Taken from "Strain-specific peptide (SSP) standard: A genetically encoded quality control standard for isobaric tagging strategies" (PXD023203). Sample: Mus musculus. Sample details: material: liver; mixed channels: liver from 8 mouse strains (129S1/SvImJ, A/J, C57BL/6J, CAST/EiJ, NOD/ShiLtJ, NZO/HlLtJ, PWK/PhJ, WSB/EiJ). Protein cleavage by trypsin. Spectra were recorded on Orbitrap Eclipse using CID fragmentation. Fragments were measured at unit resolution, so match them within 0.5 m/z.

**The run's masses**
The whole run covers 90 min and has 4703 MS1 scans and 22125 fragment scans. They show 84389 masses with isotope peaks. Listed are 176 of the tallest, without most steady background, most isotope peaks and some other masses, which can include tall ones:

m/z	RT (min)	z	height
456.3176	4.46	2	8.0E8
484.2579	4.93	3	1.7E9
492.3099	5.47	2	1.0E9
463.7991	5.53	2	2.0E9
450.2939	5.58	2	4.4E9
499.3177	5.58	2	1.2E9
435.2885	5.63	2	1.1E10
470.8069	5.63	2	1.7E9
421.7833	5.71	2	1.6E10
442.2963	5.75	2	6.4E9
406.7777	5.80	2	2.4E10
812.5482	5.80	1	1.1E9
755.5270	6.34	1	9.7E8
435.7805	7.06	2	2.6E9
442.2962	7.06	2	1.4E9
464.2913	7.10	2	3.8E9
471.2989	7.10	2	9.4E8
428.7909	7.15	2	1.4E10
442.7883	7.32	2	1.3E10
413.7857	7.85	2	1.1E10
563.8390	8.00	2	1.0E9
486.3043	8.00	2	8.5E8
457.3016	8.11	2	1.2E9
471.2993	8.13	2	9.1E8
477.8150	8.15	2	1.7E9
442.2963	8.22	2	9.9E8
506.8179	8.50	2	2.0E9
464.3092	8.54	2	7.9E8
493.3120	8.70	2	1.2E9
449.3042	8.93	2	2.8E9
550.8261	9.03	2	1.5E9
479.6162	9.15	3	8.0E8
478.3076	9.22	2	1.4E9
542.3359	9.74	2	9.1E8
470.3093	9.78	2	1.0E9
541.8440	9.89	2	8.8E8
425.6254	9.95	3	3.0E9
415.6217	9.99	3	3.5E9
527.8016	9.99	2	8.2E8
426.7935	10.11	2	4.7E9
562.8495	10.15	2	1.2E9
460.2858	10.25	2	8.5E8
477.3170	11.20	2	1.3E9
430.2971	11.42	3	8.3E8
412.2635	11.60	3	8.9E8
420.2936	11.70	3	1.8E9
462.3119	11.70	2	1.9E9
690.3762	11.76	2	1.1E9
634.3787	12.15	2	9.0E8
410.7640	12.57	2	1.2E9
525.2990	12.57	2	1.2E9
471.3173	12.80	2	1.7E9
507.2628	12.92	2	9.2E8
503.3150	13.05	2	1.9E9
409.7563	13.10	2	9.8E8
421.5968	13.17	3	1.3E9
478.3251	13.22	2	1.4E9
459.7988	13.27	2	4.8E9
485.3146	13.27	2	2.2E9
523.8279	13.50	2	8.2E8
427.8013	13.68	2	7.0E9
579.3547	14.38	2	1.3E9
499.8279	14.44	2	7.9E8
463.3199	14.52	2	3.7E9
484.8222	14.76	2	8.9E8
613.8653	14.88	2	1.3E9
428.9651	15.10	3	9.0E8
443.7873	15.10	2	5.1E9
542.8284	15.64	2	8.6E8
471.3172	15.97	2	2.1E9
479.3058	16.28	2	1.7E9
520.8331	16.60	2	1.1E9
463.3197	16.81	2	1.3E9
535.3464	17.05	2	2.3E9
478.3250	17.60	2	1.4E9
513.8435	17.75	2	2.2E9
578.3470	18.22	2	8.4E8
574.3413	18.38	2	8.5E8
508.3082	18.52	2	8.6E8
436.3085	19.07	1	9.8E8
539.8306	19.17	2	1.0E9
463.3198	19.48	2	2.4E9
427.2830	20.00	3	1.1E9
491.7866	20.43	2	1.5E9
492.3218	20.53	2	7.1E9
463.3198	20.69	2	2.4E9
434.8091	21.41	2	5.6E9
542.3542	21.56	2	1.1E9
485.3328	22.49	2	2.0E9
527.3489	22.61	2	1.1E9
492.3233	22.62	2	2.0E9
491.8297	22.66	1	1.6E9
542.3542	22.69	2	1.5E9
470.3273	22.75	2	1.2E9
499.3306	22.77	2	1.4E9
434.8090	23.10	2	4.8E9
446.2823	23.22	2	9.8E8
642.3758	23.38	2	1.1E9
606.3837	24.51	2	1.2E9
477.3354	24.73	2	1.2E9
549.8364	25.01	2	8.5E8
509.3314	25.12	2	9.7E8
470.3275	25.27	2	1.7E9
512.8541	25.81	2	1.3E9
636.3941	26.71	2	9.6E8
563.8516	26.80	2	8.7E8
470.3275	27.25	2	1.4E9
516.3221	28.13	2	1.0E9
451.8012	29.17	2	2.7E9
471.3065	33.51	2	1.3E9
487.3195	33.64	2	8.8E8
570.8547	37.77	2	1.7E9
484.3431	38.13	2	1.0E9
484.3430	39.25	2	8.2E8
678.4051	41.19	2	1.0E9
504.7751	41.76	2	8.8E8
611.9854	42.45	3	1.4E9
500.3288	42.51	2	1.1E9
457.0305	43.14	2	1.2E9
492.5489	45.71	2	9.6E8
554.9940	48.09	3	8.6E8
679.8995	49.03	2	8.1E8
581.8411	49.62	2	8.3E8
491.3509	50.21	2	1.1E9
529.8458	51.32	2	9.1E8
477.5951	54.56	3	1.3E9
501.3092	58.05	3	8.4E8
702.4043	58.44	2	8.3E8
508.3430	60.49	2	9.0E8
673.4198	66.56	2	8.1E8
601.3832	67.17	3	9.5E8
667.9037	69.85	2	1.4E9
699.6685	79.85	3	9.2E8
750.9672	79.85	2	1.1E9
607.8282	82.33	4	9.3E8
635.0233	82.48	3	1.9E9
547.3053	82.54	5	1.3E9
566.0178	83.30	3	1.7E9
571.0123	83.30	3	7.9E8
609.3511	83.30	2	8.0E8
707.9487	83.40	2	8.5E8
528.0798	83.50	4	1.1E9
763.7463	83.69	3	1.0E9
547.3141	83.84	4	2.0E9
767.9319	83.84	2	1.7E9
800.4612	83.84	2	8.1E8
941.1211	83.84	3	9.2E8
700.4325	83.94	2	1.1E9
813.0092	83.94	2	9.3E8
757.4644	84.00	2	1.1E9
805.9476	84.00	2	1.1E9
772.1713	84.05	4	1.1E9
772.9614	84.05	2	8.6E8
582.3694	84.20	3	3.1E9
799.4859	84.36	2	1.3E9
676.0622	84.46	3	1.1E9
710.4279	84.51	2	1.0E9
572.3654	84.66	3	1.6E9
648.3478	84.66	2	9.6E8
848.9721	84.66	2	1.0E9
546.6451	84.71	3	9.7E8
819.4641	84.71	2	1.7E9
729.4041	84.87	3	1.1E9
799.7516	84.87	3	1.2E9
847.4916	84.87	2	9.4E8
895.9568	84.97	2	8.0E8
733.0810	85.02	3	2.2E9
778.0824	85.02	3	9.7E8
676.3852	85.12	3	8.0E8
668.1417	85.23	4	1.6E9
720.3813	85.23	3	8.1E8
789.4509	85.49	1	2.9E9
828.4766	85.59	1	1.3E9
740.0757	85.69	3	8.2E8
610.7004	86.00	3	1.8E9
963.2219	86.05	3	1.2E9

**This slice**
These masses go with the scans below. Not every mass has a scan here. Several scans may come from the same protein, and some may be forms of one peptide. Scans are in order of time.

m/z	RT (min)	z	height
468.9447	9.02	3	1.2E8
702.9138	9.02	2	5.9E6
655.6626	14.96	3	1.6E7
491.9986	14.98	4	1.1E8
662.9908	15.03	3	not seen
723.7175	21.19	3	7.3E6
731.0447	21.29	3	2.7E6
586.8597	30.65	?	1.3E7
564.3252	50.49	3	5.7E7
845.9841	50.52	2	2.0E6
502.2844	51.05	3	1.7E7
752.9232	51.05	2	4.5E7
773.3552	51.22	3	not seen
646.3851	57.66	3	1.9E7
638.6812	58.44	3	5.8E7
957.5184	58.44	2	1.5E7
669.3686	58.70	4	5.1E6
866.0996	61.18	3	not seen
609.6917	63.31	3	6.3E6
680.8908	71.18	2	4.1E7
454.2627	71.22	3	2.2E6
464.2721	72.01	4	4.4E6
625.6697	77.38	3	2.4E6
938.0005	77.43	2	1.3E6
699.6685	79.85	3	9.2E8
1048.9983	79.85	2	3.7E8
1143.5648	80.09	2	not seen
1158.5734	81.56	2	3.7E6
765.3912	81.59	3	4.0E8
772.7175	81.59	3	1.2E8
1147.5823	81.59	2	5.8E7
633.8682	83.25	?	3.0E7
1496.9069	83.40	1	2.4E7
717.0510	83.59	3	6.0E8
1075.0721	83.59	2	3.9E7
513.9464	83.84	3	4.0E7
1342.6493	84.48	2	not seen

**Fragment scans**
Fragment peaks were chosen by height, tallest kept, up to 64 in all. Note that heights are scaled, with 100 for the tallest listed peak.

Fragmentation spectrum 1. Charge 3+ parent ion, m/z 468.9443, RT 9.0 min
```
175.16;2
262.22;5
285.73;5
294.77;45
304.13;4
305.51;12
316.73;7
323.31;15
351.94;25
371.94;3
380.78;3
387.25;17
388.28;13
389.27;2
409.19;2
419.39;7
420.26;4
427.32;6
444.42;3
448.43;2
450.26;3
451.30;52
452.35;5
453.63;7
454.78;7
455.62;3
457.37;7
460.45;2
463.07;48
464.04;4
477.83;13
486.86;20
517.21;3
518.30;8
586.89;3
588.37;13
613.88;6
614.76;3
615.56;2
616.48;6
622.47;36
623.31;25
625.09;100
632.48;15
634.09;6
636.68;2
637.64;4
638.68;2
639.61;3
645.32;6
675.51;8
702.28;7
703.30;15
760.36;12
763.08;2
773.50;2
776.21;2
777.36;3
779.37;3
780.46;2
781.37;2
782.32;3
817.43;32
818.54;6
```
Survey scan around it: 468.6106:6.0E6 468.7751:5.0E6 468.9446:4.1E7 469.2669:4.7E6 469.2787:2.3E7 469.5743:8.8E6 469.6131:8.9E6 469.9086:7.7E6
Assigned peaks: y(1) +K[TMTpro] at 451.30, y(2) +H at 588.37, y(2)^2+ at 294.77, y(3) +G at 645.32, y(3)^2+ at 323.31, y(4) +G at 702.28, y(4)^2+ at 351.94, y(5) +A at 773.50, y(5)^2+ at 387.25, y(6)^2+ +N at 444.42, b(1) +[TMTpro]-N at 419.39, b(2) +V at 518.30, b(3) +N at 632.48, b(4) +A at 703.30, b(5) +G at 760.36, b(6) +G at 817.43, b(7)^2+ +H at 477.83, parent-H2O^3+ at 463.07, y(1) M+1 at 452.35, b(6) M+1 at 818.54
ID: [TMTpro]-NVNAGGHK[TMTpro] (0.99)
Protein: Non-selective voltage-gated ion channel VDAC1 (Vdac1, Q60932)

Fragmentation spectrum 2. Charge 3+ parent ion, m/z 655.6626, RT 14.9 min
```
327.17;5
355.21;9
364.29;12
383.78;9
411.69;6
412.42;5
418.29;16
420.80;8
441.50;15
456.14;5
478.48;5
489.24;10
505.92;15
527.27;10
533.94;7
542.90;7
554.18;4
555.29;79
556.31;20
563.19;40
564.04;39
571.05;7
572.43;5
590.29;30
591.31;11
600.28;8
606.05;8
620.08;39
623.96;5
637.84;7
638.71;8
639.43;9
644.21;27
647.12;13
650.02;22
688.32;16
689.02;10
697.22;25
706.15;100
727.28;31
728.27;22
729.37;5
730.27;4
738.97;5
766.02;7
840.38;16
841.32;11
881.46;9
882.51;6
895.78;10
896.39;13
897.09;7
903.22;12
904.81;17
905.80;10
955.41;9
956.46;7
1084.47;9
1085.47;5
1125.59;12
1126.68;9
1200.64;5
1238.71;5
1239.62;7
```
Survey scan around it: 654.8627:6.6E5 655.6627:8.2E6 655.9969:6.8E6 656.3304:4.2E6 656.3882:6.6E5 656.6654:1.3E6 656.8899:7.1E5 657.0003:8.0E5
Assigned peaks: y(4) at 489.24, y(5) +T at 590.29, y(6) +H at 727.28, y(6)^2+ at 364.29, y(7) +I at 840.38, y(7)^2+ at 420.80, y(8) +D at 955.41, y(8)^2+ at 478.48, y(9) +E at 1084.47, y(9)^2+ at 542.90, y(10)^2+ +D at 600.28, y(12)^2+ +PN at 706.15, b(2) +[TMTpro]-LH at 555.29, b(4)^2+ +PN at 383.78, b(5) +D at 881.46, b(5)^2+ at 441.50, b(6)^2+ +E at 505.92, b(7) +D at 1125.59, b(7)^2+ at 563.19, b(8) +I at 1238.71, b(8)^2+ at 620.08, b(9)^2+ +H at 688.32, b(10)^2+ +T at 738.97, b(13)^2+ +ANE at 896.39, y(7)-H2O^2+ at 411.69, y(9)-H2O^2+ at 533.94, a(2) at 527.27, b(1) or y(3) at 418.29, parent-H2O^3+ at 650.02, b(2) M+1 at 556.31, y(5) M+1 at 591.31, y(8) M+1 at 956.46, y(9) M+1 at 1085.47, b(7) M+1 at 1126.68
ID: [TMTpro]-LHPNDEDIHTANER (0.99)
Protein: Argininosuccinate lyase (Asl, Q91YI0)

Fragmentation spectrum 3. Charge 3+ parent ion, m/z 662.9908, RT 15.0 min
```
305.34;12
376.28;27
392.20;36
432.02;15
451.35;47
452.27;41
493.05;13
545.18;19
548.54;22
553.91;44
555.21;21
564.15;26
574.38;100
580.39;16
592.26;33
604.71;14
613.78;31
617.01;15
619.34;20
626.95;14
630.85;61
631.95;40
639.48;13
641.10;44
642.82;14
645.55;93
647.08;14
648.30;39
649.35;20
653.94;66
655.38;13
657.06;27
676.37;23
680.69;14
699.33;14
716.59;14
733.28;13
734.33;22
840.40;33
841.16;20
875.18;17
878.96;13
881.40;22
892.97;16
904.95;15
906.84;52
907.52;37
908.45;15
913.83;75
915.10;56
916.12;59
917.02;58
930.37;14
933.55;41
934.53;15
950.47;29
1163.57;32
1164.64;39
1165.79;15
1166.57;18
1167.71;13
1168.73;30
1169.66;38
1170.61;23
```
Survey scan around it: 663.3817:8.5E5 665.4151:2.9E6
Assigned peaks: none
ID: not identified

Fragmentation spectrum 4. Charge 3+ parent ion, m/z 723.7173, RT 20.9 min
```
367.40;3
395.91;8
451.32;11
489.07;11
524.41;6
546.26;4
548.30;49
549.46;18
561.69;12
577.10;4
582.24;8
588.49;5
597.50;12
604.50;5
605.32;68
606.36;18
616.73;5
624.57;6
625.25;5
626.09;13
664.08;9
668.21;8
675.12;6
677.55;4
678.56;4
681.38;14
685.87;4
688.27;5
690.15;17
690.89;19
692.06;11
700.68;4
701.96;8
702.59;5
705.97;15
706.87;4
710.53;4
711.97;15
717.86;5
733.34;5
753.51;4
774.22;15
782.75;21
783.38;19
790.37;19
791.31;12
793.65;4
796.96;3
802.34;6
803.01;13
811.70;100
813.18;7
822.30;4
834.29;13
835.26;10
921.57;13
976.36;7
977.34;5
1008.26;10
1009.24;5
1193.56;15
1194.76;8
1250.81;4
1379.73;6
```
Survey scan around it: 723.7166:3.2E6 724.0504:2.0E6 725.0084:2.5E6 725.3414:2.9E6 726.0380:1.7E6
Assigned peaks: y(1) +K[TMTpro] at 451.32, y(2) +P at 548.30, y(3) +G at 605.32, y(4) +Q at 733.34, y(5) +G at 790.37, y(5)^2+ at 395.91, y(7) +GE at 976.36, y(12)^2+ at 668.21, y(14)^2+ +GL at 753.51, y(15)^2+ +S at 796.96, b(6) at 834.29, b(7) +S at 921.57, b(10)^2+ +SGG at 561.69, b(11) +A at 1193.56, b(11)^2+ at 597.50, b(12)^2+ +G at 626.09, b(13) +E at 1379.73, b(13)^2+ at 690.15, b(15)^2+ +GQ at 782.75, b(16)^2+ +G at 811.70, b(13)-H2O^2+ at 681.38, b(16)-H2O^2+ at 802.34, y(2) M+1 at 549.46, y(3) M+1 at 606.36, y(5) M+1 at 791.31, y(7) M+1 at 977.34, b(11) M+1 at 1194.76
ID: [TMTpro]-SQGSGLSSGGAGEGQGPK[TMTpro] (0.99)
Protein: Bifunctional glutamate/proline--tRNA ligase (Eprs1, Q8CGC7)

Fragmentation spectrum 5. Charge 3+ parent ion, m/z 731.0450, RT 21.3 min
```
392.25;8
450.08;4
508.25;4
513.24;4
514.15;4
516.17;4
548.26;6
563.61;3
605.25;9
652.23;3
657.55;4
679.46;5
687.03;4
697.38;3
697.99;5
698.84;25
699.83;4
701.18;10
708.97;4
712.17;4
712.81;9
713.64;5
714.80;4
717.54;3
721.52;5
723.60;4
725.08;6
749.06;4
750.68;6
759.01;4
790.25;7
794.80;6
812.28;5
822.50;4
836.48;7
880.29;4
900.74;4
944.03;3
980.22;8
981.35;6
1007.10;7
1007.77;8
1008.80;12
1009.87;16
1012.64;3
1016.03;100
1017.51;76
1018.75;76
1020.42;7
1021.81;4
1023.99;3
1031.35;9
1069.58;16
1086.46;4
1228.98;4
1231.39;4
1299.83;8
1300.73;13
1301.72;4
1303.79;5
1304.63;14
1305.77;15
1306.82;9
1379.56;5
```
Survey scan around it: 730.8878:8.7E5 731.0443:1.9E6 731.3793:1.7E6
Assigned peaks: y(2) +PK[TMTpro] at 548.26, y(3) +G at 605.25, y(8) at 1069.58, y(12)^2+ at 679.46, y(16)^2+ at 836.48, b(1) +[TMTpro]-S at 392.25, b(13)^2+ at 701.18, b(16)^2+ +GQG at 822.50
ID: [TMTpro]-SQGSGLSSGGAGEGQGPK[TMTpro] with a sodium ion in place of a proton (+21.982 Da); the site is not settled (0.40); something unlisted (0.60)
Protein: Bifunctional glutamate/proline--tRNA ligase (Eprs1, Q8CGC7), if the peptide is right

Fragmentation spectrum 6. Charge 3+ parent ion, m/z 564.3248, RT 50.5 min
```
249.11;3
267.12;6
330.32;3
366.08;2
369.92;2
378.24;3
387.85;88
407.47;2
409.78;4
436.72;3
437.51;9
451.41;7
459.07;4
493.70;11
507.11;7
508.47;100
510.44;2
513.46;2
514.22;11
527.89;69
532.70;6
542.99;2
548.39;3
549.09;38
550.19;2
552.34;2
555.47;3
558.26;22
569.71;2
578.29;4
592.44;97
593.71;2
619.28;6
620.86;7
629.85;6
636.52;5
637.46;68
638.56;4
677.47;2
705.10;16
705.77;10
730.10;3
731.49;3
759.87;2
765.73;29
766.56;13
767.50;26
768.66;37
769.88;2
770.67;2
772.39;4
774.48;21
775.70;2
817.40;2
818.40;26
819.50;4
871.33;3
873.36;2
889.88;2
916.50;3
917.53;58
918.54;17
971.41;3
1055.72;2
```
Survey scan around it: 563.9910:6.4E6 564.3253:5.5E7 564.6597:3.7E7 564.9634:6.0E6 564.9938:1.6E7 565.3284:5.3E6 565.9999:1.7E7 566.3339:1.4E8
Assigned peaks: y(1) +K[TMTpro] at 451.41, y(2) +G at 508.47, y(3) +E at 637.46, y(4) +H at 774.48, y(4)^2+ at 387.85, y(5)^2+ +V at 437.51, y(6)^2+ +I at 493.70, b(5) at 818.40, b(5)^2+ at 409.78, b(6) +V at 917.53, b(7)^2+ +H at 527.89, b(8)^2+ +E at 592.44, b(9)^2+ +G at 620.86, a(3) at 548.39, y(7)^2+ or b(3)-H2O at 558.26, y(3) M+1 at 638.56, b(5) M+1 at 819.50, b(6) M+1 at 918.54
ID: [TMTpro]-GVS[Formyl]EIVHEGK[TMTpro] (0.85); something unlisted (0.15)
Protein: Fatty acid-binding protein, liver (Fabp1, P12710)

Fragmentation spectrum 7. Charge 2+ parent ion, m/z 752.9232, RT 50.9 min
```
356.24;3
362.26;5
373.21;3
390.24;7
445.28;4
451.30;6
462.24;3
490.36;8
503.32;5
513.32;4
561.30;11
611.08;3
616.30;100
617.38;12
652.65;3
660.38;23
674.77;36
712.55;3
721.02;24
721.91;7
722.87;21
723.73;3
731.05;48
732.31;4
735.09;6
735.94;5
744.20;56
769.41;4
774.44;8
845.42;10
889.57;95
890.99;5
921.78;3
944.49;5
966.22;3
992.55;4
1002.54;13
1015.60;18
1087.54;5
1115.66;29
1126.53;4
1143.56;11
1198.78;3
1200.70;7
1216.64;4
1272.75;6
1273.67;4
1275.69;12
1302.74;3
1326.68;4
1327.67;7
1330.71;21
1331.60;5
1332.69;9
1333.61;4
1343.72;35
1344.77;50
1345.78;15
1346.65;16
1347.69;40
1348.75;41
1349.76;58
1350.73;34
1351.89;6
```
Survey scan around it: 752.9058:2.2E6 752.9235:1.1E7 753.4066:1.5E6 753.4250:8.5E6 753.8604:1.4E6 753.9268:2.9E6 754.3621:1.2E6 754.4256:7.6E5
Assigned peaks: y(3) +TNR at 390.24, y(4) +I at 503.32, y(5) +L at 616.30, y(7) +ND at 845.42, y(8) +V at 944.49, y(9) +A at 1015.60, y(10) +Q at 1143.56, b(1) +[TMTpro]-G at 362.26, b(2) +Q at 490.36, b(3) +A at 561.30, b(4) +V at 660.38, b(5) +N at 774.44, b(6) +D at 889.57, b(7) +L at 1002.54, b(8) +I at 1115.66, b(9) +T at 1216.64, b(10) +N at 1330.71, y(3)-NH3 at 373.21, y(10)-NH3 at 1126.53, b(9)-H2O at 1198.78, a(2) at 462.24, a(10) at 1302.74, parent-H2O^2+ at 744.20, y(5) M+1 at 617.38, b(10) M+1 at 1331.60
ID: [TMTpro]-GQAVNDLITNR (0.99)
Protein: Carboxylesterase 1F (Ces1f, Q91WU0)

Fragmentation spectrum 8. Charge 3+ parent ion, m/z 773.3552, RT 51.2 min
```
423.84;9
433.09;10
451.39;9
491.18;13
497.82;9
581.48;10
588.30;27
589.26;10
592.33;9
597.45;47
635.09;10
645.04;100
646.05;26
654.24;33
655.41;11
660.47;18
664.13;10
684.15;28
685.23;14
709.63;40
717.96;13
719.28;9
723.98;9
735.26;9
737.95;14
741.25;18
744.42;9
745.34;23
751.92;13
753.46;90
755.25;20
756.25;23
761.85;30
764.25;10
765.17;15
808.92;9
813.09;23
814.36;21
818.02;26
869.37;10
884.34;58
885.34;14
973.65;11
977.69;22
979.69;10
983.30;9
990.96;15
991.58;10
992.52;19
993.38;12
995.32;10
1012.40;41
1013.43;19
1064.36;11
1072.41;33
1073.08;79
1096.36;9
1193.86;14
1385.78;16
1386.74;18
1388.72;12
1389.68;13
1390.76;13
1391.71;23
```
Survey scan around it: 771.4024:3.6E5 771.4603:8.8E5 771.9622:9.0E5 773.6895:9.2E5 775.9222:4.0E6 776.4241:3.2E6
Assigned peaks: y(5) at 684.15, y(7) +AE at 884.34, y(8) +Q at 1012.40, b(6) at 992.52, b(8)^2+ +NS at 597.45, b(9)^2+ +L at 654.24, b(10)^2+ +Q at 717.96, b(11)^2+ +A at 753.46, b(12)^2+ +E at 818.02, b(13)^2+ +C at 869.37, b(15)^2+ +DQ at 990.96, b(16)^2+ +Y at 1072.41, b(4)-H2O at 745.34, b(8)-H2O^2+ at 588.30, b(9)-H2O^2+ at 645.04, b(11)-H2O^2+ at 744.42, b(12)-H2O^2+ at 808.92, y(5) M+1 at 685.23, y(7) M+1 at 885.34, b(6) M+1 at 993.38, y(8) M+1 at 1013.43
ID: [TMTpro]-EAEETQNSLQAECDQYR (0.90)
Protein: Ribosome-binding protein 1 (Rrbp1, Q99PL5)

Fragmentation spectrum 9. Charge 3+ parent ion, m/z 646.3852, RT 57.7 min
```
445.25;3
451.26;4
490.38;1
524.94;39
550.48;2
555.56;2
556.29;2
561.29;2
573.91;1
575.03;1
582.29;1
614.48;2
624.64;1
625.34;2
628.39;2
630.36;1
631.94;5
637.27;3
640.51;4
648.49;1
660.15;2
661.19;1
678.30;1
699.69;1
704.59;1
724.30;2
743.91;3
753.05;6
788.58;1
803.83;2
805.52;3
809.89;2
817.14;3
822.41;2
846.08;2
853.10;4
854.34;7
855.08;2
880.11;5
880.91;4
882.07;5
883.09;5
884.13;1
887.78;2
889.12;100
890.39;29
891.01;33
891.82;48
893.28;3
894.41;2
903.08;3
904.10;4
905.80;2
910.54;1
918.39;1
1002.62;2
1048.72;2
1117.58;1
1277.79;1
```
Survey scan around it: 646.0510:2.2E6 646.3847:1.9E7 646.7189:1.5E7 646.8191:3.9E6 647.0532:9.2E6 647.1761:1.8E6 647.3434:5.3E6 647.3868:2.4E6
Against scan 7, this peptide measures about 432.30 Da heavier. Recurring here: that scan's b(3). Moved by the same mass: scan 7's y(3) to 822.41 (y(4) here), y(5) to 1048.72 (y(6) here).
Assigned peaks: y(1) +K[TMTpro] at 451.26, y(4) +TNR at 822.41, y(6) +LI at 1048.72, y(6)^2+ at 524.94, b(3) +[TMTpro]-GQA at 561.29, b(6)^2+ +VND at 445.25, b(11)^2+ at 743.91, y(4)-NH3 at 805.52, parent-H2O^3+ at 640.51
ID: [TMTpro]-GQAVNDLITNRK[TMTpro] (0.99)
Protein: Carboxylesterase 1F (Ces1f, Q91WU0)

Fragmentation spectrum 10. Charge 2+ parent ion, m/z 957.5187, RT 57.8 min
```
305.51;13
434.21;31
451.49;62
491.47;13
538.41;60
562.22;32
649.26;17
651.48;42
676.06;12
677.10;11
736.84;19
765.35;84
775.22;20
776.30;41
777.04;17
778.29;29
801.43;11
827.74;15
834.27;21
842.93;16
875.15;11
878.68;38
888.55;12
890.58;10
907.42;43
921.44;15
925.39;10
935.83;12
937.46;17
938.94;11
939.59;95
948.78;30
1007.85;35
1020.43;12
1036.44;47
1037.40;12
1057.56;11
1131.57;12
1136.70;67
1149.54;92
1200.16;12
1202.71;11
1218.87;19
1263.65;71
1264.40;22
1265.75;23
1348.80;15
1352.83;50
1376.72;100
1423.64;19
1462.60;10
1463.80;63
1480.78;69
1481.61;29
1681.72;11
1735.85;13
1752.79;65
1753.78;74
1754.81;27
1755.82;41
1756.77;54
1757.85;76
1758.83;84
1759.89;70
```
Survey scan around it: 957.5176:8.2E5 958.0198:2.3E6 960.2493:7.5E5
Assigned peaks: y(1) +K[TMTpro] at 451.49, y(2) +S at 538.41, y(3) +L at 651.48, y(4) +N at 765.35, y(5) +I at 878.68, y(6) +E at 1007.85, y(7) +E at 1136.70, y(8) +E at 1265.75, y(9) +S at 1352.83, y(10) +A at 1423.64, y(11) +G at 1480.78, b(1) +[TMTpro]-E at 434.21, b(2) +G at 491.47, b(3) +A at 562.22, b(4) +S at 649.26, b(5) +E at 778.29, b(6) +E at 907.42, b(7) +E at 1036.44, b(8) +I at 1149.54, b(9) +N at 1263.65, b(10) +L at 1376.72, b(11) +S at 1463.80, b(8)-H2O at 1131.57, a(10) at 1348.80, parent-H2O^2+ at 948.78, b(7) M+1 at 1037.40, y(11) M+1 at 1481.61
ID: [TMTpro]-EGASEEEINLSK[TMTpro] (0.99)
Protein: Carboxylesterase 1F (Ces1f, Q91WU0) (or a close relative)

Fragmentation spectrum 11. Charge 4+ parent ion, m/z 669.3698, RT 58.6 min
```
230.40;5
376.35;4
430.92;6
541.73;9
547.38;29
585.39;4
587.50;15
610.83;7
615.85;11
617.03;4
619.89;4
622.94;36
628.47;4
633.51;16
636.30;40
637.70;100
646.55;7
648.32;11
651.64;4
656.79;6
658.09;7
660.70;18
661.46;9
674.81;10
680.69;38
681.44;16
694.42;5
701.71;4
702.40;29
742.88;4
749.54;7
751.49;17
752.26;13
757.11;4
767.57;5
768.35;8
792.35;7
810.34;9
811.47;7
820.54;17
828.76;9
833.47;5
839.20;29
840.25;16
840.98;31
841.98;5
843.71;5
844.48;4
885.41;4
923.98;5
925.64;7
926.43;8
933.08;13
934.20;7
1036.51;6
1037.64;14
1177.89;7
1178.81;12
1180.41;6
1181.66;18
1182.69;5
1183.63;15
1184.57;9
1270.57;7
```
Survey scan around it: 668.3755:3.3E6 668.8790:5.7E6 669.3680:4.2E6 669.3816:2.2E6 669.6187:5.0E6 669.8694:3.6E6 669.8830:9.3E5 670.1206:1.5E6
Assigned peaks: y(14)^2+ at 933.08, b(5) at 810.34, b(7) +PE at 1036.51, b(8)^2+ +H at 587.50, b(12)^2+ at 820.54, b(5)-H2O at 792.35, b(12)^3+ or y(12)^3+ at 547.38, y(3) or b(3) at 636.30, y(16)^3+ or b(16)^3+ at 680.69, y(4) or y(11)^2+ at 751.49
ID: [TMTpro]-AFLSSPEHVNRPINGN[Deamidated]GK[TMTpro]Q (0.75); [TMTpro]-AFLSSPEHVNRPIN[Deamidated]GNGK[TMTpro]Q (0.10); [TMTpro]-AFLSSPEHVN[Deamidated]RPINGNGK[TMTpro]Q (0.10); [TMTpro]-AFLSSPEHVNRPINGNGK[TMTpro]Q[Deamidated] (0.05)
Protein: Glutathione S-transferase P 1 (Gstp1, P19157) (or a close relative)

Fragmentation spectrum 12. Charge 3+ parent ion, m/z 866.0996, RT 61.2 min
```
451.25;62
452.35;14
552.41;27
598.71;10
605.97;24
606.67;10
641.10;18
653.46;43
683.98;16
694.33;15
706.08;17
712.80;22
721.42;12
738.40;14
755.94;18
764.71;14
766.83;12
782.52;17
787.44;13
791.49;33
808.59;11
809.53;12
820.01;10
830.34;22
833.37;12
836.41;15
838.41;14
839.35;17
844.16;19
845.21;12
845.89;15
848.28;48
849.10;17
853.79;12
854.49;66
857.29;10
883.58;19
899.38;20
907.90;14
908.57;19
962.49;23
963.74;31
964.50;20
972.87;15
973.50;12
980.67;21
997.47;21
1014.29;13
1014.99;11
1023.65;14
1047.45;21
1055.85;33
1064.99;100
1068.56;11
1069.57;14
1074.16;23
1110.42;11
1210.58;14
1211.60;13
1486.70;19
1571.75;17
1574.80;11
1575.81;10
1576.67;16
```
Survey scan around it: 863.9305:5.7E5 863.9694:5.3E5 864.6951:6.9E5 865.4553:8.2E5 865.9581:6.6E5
Assigned peaks: y(1) +K[TMTpro] at 451.25, y(2) +T at 552.41, y(3) +T at 653.46, y(4) +E at 782.52, y(5) +T at 883.58, y(6) +N at 997.47, y(7) +A at 1068.56, b(5) at 833.37, b(6) +E at 962.49, b(8) +FT at 1210.58, b(11)^2+ +SSG at 721.42, b(15)^2+ at 907.90, b(10)-H2O^2+ at 683.98, b(12)-H2O^2+ at 755.94, b(13)-H2O^2+ at 791.49, b(14)-H2O^2+ at 848.28, b(16)-H2O^2+ at 963.74, y(1) M+1 at 452.35
ID: [TMTpro]-S[Formyl]ENGLEFTSSGSANTETTK[TMTpro] (0.80); something unlisted (0.20)
Protein: Non-selective voltage-gated ion channel VDAC1 (Vdac1, Q60932), if the peptide is right

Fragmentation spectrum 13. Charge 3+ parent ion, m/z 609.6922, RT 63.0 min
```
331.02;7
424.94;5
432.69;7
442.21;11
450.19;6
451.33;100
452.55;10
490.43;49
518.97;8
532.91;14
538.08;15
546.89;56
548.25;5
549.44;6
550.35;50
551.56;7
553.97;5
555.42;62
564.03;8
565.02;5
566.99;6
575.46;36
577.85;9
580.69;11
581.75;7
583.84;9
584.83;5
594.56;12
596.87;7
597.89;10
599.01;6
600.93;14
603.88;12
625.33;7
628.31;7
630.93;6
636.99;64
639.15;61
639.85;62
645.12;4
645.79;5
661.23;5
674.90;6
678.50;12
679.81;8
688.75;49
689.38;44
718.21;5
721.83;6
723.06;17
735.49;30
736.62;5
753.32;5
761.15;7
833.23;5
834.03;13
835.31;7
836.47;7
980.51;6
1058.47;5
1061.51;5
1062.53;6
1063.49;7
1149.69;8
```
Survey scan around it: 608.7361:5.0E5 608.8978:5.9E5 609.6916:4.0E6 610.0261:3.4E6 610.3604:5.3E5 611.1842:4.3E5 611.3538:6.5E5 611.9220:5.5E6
Assigned peaks: y(1) +K[TMTpro] at 451.33, y(2) +V at 550.35, b(8)^2+ at 639.15, b(9)^2+ +V at 688.75, parent-H2O^3+ at 603.88
ID: [TMTpro]-SDLESRREVK[TMTpro] (0.80); something unlisted (0.20)

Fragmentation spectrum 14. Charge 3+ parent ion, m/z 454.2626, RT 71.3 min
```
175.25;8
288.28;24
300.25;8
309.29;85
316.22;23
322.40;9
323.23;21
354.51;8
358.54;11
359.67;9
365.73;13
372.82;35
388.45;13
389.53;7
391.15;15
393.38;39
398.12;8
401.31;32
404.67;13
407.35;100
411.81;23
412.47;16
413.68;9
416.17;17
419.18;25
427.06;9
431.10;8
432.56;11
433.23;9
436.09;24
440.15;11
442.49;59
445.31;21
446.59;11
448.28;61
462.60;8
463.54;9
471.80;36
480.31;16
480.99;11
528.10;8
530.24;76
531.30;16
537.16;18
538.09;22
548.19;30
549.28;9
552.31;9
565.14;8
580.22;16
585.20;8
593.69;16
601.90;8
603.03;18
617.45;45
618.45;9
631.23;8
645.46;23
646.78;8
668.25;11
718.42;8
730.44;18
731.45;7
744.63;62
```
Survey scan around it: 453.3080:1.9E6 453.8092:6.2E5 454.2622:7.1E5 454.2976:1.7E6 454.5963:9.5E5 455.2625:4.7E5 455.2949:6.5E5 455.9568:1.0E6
Assigned peaks: y(1) +R at 175.25, y(2) +I at 288.28, y(3) +L at 401.31, y(4) +E at 530.24, y(5)^2+ +L at 322.40, y(6) +S at 730.44, y(6)^2+ at 365.73, y(8)^2+ +PD at 471.80, b(1) +[TMTpro]-N at 419.18, b(3) +PD at 631.23, b(4) +S at 718.42, b(5)^2+ +L at 416.17, b(6)^2+ +E at 480.99, b(5)-H2O^2+ at 407.35, parent-H2O^3+ at 448.28, y(4) M+1 at 531.30, y(6) M+1 at 731.45
ID: [TMTpro]-NPDSLELIR (0.98)
Protein: Argininosuccinate lyase (Asl, Q91YI0)

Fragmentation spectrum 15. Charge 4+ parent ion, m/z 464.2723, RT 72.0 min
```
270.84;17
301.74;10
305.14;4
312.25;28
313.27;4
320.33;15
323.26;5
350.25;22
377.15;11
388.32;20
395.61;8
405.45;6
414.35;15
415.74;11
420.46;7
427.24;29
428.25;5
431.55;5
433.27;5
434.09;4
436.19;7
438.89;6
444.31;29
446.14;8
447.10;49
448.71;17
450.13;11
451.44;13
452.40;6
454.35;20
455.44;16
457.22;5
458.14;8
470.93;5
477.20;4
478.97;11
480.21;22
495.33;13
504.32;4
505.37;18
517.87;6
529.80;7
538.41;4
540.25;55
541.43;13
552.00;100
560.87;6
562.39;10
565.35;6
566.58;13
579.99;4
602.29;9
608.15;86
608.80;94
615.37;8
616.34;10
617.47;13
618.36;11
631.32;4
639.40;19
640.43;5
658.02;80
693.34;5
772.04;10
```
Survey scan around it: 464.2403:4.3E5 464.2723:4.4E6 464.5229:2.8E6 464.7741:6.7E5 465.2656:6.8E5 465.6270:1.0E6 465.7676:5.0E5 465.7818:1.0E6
Assigned peaks: y(2) +HR at 312.25, y(3) +D at 427.24, y(4) +I at 540.25, y(4)^2+ at 270.84, y(5) +V at 639.40, y(5)^2+ at 320.33, y(7)^2+ +LL at 433.27, b(8)^2+ at 552.00, b(9)^2+ +L at 608.80, b(10)^2+ +V at 658.02, b(12)^2+ +ID at 772.04, b(2)-H2O at 505.37, b(7)^2+ or a(2) at 495.33, y(3) M+1 at 428.25, y(4) M+1 at 541.43, y(5) M+1 at 640.43
ID: [TMTpro]-SMVRPGGLLVIDHR (0.99)
Protein: Glycine N-methyltransferase (Gnmt, Q9QXF8)

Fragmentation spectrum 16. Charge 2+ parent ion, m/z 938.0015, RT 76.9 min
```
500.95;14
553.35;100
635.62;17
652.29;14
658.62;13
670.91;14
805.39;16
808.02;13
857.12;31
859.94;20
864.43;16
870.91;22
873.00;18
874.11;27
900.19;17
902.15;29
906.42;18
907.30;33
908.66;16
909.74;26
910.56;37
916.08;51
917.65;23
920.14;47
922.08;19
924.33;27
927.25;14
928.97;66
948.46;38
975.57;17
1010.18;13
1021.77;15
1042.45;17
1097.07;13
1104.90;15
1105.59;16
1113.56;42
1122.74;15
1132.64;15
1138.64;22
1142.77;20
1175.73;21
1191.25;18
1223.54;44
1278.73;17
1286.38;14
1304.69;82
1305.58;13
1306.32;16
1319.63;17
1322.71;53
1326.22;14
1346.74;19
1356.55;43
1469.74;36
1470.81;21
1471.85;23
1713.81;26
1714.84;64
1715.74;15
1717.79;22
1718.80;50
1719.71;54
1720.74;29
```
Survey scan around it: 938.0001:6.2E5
Assigned peaks: y(5) at 553.35, y(6) +V at 652.29, y(10) at 1042.45, y(11) +A at 1113.56, y(13) +NE at 1356.55, y(14) +L at 1469.74, b(6) at 948.46, b(9) +CAT at 1223.54, b(10) +V at 1322.71, b(8)-NH3 at 1105.59, b(10)-H2O at 1304.69, a(5) at 805.39, parent-H2O^2+ at 928.97, y(14) M+1 at 1470.81
ID: [TMTpro]-TLNEADCATVPPAIR (0.99)
Protein: Succinate dehydrogenase [ubiquinone] flavoprotein subunit, mitochondrial (Sdha, Q8K2B3)

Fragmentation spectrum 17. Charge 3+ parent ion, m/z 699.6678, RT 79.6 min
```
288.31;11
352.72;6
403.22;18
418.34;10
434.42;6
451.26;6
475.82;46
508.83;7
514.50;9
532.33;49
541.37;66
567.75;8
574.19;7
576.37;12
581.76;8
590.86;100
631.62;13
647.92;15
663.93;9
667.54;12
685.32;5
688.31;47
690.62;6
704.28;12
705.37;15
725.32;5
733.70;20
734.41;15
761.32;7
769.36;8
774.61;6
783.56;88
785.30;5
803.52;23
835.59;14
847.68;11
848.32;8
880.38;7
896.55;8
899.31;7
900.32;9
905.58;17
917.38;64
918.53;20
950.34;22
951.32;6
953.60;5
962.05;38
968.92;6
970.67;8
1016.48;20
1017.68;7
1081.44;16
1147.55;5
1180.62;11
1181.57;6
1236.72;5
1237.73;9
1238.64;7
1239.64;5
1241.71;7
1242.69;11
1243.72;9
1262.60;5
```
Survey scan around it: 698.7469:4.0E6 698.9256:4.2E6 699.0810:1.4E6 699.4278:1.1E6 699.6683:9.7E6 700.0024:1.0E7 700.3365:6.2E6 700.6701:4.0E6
Assigned peaks: y(2) +LR at 288.31, y(3) +D at 403.22, y(4) +E at 532.33, y(6) +GV at 688.31, y(7) +D at 803.52, y(8) +N at 917.38, y(9) +V at 1016.48, y(9)^2+ at 508.83, y(10) +M at 1147.55, y(10)^2+ at 574.19, y(11) +D at 1262.60, y(13)^2+ +QM at 761.32, b(1) +[TMTpro]-E at 434.42, b(3) +AA at 576.37, b(4) +Q at 704.28, b(5) +M at 835.59, b(5)^2+ at 418.34, b(6) +D at 950.34, b(6)^2+ at 475.82, b(7) +M at 1081.44, b(7)^2+ at 541.37, b(8) +V at 1180.62, b(8)^2+ at 590.86, b(9)^2+ +N at 647.92, b(10)^2+ +D at 705.37, b(11)^2+ +G at 733.70, b(12)^2+ +V at 783.56, b(13)^2+ +E at 847.68, b(14)^2+ +D at 905.58, b(15)^2+ +L at 962.05, y(7)-H2O at 785.30, b(8)-H2O^2+ at 581.76, b(14)-H2O^2+ at 896.55, y(11)^2+ or y(5) at 631.62, y(8) M+1 at 918.53, b(6) M+1 at 951.32, b(8) M+1 at 1181.57
ID: [TMTpro]-EAAQMDMVNDGVEDLR (0.99)
Protein: Glutathione S-transferase P 1 (Gstp1, P19157)

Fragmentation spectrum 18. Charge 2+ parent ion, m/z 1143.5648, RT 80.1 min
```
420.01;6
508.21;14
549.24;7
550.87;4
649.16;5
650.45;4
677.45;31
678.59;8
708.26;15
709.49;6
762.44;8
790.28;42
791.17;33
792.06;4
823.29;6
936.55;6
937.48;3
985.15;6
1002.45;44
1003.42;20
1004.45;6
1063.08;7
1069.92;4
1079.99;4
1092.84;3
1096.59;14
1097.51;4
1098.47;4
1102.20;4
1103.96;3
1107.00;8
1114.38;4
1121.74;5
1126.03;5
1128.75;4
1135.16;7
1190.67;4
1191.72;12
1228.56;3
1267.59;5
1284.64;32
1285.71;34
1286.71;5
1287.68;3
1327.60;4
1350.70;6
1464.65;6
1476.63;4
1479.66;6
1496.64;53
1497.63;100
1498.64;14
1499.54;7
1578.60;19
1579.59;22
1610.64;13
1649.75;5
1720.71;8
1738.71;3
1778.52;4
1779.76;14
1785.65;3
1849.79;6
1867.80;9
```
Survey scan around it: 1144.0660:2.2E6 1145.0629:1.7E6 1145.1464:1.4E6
Assigned peaks: y(2) +GK[TMTpro] at 508.21, y(4) +AE at 708.26, y(5) +D at 823.29, y(6) +I at 936.55, y(7) +C[Carbamidomethyl] at 1096.59, y(9) +GM at 1284.64, y(11) +PD at 1496.64, b(1) +[TMTpro]-D at 420.01, b(2) +E at 549.24, b(3) +Q at 677.45, b(4) +I at 790.28, b(6) +PD at 1002.45, b(8) +GM at 1190.67, b(9) +C[Carbamidomethyl] at 1350.70, b(11) +ID at 1578.60, b(12) +A at 1649.75, y(9)-NH3 at 1267.59, y(11)-NH3 at 1479.66, y(13)-NH3 at 1720.71, y(14)-NH3 at 1849.79, a(3) at 649.16, a(4) at 762.44, b(3) M+1 at 678.59, y(6) M+1 at 937.48, b(6) M+1 at 1003.42, y(7) M+1 at 1097.51, b(11) M+1 at 1579.59
ID: [TMTpro]-DEQIPDGMC[Carbamidomethyl]IDAEGK[TMTpro] (0.99)
Protein: Regucalcin (Rgn, Q64374)

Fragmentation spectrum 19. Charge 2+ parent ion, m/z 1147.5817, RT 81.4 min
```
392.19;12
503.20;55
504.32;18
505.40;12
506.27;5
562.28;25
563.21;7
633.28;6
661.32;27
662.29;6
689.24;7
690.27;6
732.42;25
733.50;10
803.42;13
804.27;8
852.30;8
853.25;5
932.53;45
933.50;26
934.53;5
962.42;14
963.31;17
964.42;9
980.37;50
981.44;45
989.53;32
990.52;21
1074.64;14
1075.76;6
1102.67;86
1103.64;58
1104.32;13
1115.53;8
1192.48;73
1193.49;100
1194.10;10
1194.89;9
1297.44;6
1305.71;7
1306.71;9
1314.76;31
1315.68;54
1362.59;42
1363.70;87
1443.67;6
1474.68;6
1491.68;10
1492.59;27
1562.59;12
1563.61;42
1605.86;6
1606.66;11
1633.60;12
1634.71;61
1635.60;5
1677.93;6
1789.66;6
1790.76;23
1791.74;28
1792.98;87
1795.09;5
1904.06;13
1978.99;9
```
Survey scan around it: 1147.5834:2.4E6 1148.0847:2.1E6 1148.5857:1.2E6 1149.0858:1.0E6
Assigned peaks: y(5) at 503.20, y(7) +AD at 689.24, y(8) +Y at 852.30, y(9) +Q at 980.37, y(11) +PD at 1192.48, y(12) +L at 1305.71, y(13) +G at 1362.59, y(14) +E at 1491.68, y(15) +A at 1562.59, y(16) +A at 1633.60, y(18) +GV at 1789.66, b(1) +[TMTpro]-S at 392.19, b(3) +LG at 562.28, b(4) +V at 661.32, b(5) +A at 732.42, b(6) +A at 803.42, b(7) +E at 932.53, b(8) +G at 989.53, b(9) +L at 1102.67, b(11) +PD at 1314.76, b(13) +QY at 1605.86, b(15) +AD at 1791.74, y(9)-H2O at 962.42, y(9)-NH3 at 963.31, y(14)-NH3 at 1474.68, a(4) at 633.28, a(9) at 1074.64, y(5) M+1 at 504.32, b(3) M+1 at 563.21, b(4) M+1 at 662.29, b(5) M+1 at 733.50, b(6) M+1 at 804.27, y(8) M+1 at 853.25, b(7) M+1 at 933.50, y(9)-NH3 M+1 at 964.42, b(8) M+1 at 990.52, b(9) M+1 at 1103.64
ID: [TMTpro]-SLGVAAEGLPDQYADGEAAR (0.99)
Protein: Glycine N-methyltransferase (Gnmt, Q9QXF8)

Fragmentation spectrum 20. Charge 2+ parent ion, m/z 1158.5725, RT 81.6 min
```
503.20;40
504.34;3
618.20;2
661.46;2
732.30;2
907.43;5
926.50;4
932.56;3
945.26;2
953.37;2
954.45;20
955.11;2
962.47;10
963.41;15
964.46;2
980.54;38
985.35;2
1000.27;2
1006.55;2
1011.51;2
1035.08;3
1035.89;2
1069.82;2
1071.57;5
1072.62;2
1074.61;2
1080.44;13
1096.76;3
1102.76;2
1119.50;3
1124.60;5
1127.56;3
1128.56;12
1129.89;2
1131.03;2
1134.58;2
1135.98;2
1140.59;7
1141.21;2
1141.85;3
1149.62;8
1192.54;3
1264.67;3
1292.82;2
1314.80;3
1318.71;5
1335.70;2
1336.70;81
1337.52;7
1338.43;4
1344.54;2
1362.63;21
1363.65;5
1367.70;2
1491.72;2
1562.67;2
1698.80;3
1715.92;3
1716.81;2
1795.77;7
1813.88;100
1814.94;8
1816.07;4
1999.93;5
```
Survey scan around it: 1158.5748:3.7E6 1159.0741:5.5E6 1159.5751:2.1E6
Relative to scan 19, this peptide measures about 21.98 Da heavier. Recurring here: that scan's b(4), b(5), y(5), y(9), y(11) and y(13). Shifted by that mass: scan 19's b(7) to 954.45, b(8) to 1011.51, b(9) to 1124.60, b(11) to 1336.70, b(15) to 1813.88.
Assigned peaks: y(5) at 503.20, y(6) +D at 618.20, y(9) +QYA at 980.54, y(11) +PD at 1192.54, y(13) +GL at 1362.63, b(4) at 661.46, b(5) +A at 732.30, b(7) +AE[Cation:Na] at 954.45, b(8) +G at 1011.51, b(9) +L at 1124.60, b(11) +PD at 1336.70, b(14) +QYA at 1698.80, b(15) +D at 1813.88, b(17) +GE at 1999.93, y(9)-H2O at 962.47, y(9)-NH3 at 963.41, y(13)-H2O at 1344.54, b(11)-H2O at 1318.71, b(15)-H2O at 1795.77, a(7) at 926.50, a(9) at 1096.76, parent-H2O^2+ at 1149.62, y(5) M+1 at 504.34, y(9)-NH3 M+1 at 964.46, b(11) M+1 at 1337.52, y(13) M+1 at 1363.65, b(15) M+1 at 1814.94
ID: [TMTpro]-SLGVAAEGLPDQYADGEAAR and a sodium ion in place of a proton (+21.982 Da), position not fixed by the fragments (0.90)
Protein: Glycine N-methyltransferase (Gnmt, Q9QXF8)

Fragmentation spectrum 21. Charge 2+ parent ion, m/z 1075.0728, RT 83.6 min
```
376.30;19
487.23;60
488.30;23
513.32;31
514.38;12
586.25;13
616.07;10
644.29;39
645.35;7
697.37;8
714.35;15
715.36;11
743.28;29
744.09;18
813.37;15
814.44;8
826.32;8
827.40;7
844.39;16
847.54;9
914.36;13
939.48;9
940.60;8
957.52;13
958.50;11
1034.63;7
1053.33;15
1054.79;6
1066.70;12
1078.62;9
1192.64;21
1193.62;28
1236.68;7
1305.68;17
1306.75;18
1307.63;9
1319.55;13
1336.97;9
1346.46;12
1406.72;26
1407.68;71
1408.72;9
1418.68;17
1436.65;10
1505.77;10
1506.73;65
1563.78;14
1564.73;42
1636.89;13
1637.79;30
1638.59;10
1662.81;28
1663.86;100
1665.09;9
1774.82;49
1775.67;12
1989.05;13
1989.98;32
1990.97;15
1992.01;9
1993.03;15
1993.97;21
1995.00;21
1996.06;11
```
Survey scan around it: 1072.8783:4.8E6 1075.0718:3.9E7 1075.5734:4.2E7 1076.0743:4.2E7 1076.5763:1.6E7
Assigned peaks: y(5) at 487.23, y(6) +V at 586.25, y(7) +Q at 714.35, y(8) +V at 813.37, y(9) +T at 914.36, y(11) +DY at 1192.64, y(12) +L at 1305.68, y(13) +T at 1406.72, y(14) +V at 1505.77, y(15) +M at 1636.89, b(1) +[TMTpro]-A at 376.30, b(2) +H at 513.32, b(3) +M at 644.29, b(4) +V at 743.28, b(5) +T at 844.39, b(6) +L at 957.52, b(11) at 1563.78, b(12) +V at 1662.81, y(7)-NH3 at 697.37, b(5)-H2O at 826.32, b(6)-H2O at 939.48, y(5) M+1 at 488.30, b(2) M+1 at 514.38, b(3) M+1 at 645.35, y(8) M+1 at 814.44
ID: [TMTpro]-AHMVTLDYTVQVPGTGR (0.99)
Protein: Glycine N-methyltransferase (Gnmt, Q9QXF8)

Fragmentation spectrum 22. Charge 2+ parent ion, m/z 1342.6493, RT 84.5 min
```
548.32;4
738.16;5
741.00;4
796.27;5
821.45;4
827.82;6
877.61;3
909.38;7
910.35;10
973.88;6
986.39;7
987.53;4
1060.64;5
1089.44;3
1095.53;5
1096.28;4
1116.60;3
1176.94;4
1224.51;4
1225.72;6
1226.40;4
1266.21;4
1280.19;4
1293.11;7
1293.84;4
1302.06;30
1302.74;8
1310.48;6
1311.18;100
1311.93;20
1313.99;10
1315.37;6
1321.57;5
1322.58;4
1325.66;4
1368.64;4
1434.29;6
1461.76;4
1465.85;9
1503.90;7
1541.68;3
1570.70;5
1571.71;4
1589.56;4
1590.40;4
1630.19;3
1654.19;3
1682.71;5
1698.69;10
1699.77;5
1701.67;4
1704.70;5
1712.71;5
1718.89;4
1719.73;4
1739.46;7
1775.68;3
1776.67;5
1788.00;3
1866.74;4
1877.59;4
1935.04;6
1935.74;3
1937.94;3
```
Assigned peaks: y(6) at 986.39, y(11) at 1589.56, y(13) +GE at 1775.68, b(2) +[TMTpro]-NE at 548.32, b(4) +FT at 796.27, b(5) +L at 909.38, b(7) +GE at 1095.53, b(8) +E at 1224.51, b(12) at 1698.69, y(12)-NH3 at 1701.67, b(9)-NH3 at 1310.48, a(11) at 1541.68, y(6) M+1 at 987.53, y(11) M+1 at 1590.40, b(12) M+1 at 1699.77
ID: [TMTpro]-NEFTLGEECELETM[Oxidation]TGEK[TMTpro] (0.90)
Protein: Fatty acid-binding protein, liver (Fabp1, P12710)

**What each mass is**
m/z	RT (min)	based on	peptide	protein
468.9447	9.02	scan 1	[TMTpro]-NVNAGGHK[TMTpro]	Vdac1
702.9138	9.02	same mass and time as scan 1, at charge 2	[TMTpro]-NVNAGGHK[TMTpro]	Vdac1
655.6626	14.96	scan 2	[TMTpro]-LHPNDEDIHTANER	Asl
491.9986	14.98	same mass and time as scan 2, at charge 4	[TMTpro]-LHPNDEDIHTANER	Asl
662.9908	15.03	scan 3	unassigned	-
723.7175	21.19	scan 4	[TMTpro]-SQGSGLSSGGAGEGQGPK[TMTpro]	Eprs1
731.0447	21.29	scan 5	[TMTpro]-SQGSGLSSGGAGEGQGPK[TMTpro] with a sodium ion in place of a proton (+21.982 Da) (unlocalised) (only a guess)	Eprs1, if the peptide is right
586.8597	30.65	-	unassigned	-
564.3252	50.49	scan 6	[TMTpro]-GVS[Formyl]EIVHEGK[TMTpro]	Fabp1
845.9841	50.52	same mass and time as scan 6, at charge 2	[TMTpro]-GVS[Formyl]EIVHEGK[TMTpro]	Fabp1
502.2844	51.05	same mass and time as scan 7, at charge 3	[TMTpro]-GQAVNDLITNR	Ces1f
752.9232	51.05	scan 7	[TMTpro]-GQAVNDLITNR	Ces1f
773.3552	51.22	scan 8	[TMTpro]-EAEETQNSLQAECDQYR	Rrbp1
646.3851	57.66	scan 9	[TMTpro]-GQAVNDLITNRK[TMTpro]	Ces1f
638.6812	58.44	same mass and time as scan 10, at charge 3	[TMTpro]-EGASEEEINLSK[TMTpro]	Ces1f (or a close relative)
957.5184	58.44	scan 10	[TMTpro]-EGASEEEINLSK[TMTpro]	Ces1f (or a close relative)
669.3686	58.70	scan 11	[TMTpro]-AFLSSPEHVNRPINGN[Deamidated]GK[TMTpro]Q (site uncertain)	Gstp1 (or a close relative)
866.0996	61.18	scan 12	[TMTpro]-S[Formyl]ENGLEFTSSGSANTETTK[TMTpro] (uncertain)	Vdac1, if the peptide is right
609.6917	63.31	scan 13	[TMTpro]-SDLESRREVK[TMTpro] (uncertain)	-
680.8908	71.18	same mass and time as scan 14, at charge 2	[TMTpro]-NPDSLELIR	Asl
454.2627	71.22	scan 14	[TMTpro]-NPDSLELIR	Asl
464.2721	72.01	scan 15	[TMTpro]-SMVRPGGLLVIDHR	Gnmt
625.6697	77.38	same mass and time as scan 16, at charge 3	[TMTpro]-TLNEADCATVPPAIR	Sdha
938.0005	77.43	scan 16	[TMTpro]-TLNEADCATVPPAIR	Sdha
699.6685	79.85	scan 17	[TMTpro]-EAAQMDMVNDGVEDLR	Gstp1
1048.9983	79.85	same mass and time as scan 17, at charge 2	[TMTpro]-EAAQMDMVNDGVEDLR	Gstp1
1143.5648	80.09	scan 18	[TMTpro]-DEQIPDGMC[Carbamidomethyl]IDAEGK[TMTpro]	Rgn
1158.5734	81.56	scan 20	[TMTpro]-SLGVAAEGLPDQYADGEAAR with a sodium ion in place of a proton (+21.982 Da); the site is not settled	Gnmt
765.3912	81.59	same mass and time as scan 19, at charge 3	[TMTpro]-SLGVAAEGLPDQYADGEAAR	Gnmt
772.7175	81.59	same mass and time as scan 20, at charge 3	[TMTpro]-SLGVAAEGLPDQYADGEAAR + a sodium ion in place of a proton (+21.982 Da) (site open)	Gnmt
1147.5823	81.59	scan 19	[TMTpro]-SLGVAAEGLPDQYADGEAAR	Gnmt
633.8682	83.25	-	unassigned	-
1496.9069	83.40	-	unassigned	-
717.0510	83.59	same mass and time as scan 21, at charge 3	[TMTpro]-AHMVTLDYTVQVPGTGR	Gnmt
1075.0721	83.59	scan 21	[TMTpro]-AHMVTLDYTVQVPGTGR	Gnmt
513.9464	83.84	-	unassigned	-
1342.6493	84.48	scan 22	[TMTpro]-NEFTLGEECELETM[Oxidation]TGEK[TMTpro]	Fabp1

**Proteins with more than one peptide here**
- Scans 2 and 14: 2 peptides of Argininosuccinate lyase (Asl, Q91YI0). These scans cover residues 81-94 and 289-297 of its 464 residues.
- Scans 6 and 22: 2 peptides of Fatty acid-binding protein, liver (Fabp1, P12710). These scans cover residues 37-46 and 61-78 of its 127 residues.
- Scans 7, 9 and 10: 3 peptides of Carboxylesterase 1F (Ces1f, Q91WU0). These scans cover residues 94-105 and 481-492 of its 561 residues. 1 of the peptides could also come from a close relative.
- Scans 11 and 17: 2 peptides of Glutathione S-transferase P 1 (Gstp1, P19157). These scans cover residues 86-101 and 192-210 of its 210 residues. 1 of the peptides could also come from a close relative.
- Scans 15, 19, 20 and 21: 3 peptides of Glycine N-methyltransferase (Gnmt, Q9QXF8). These scans cover residues 10-29, 163-176 and 214-230 of its 293 residues.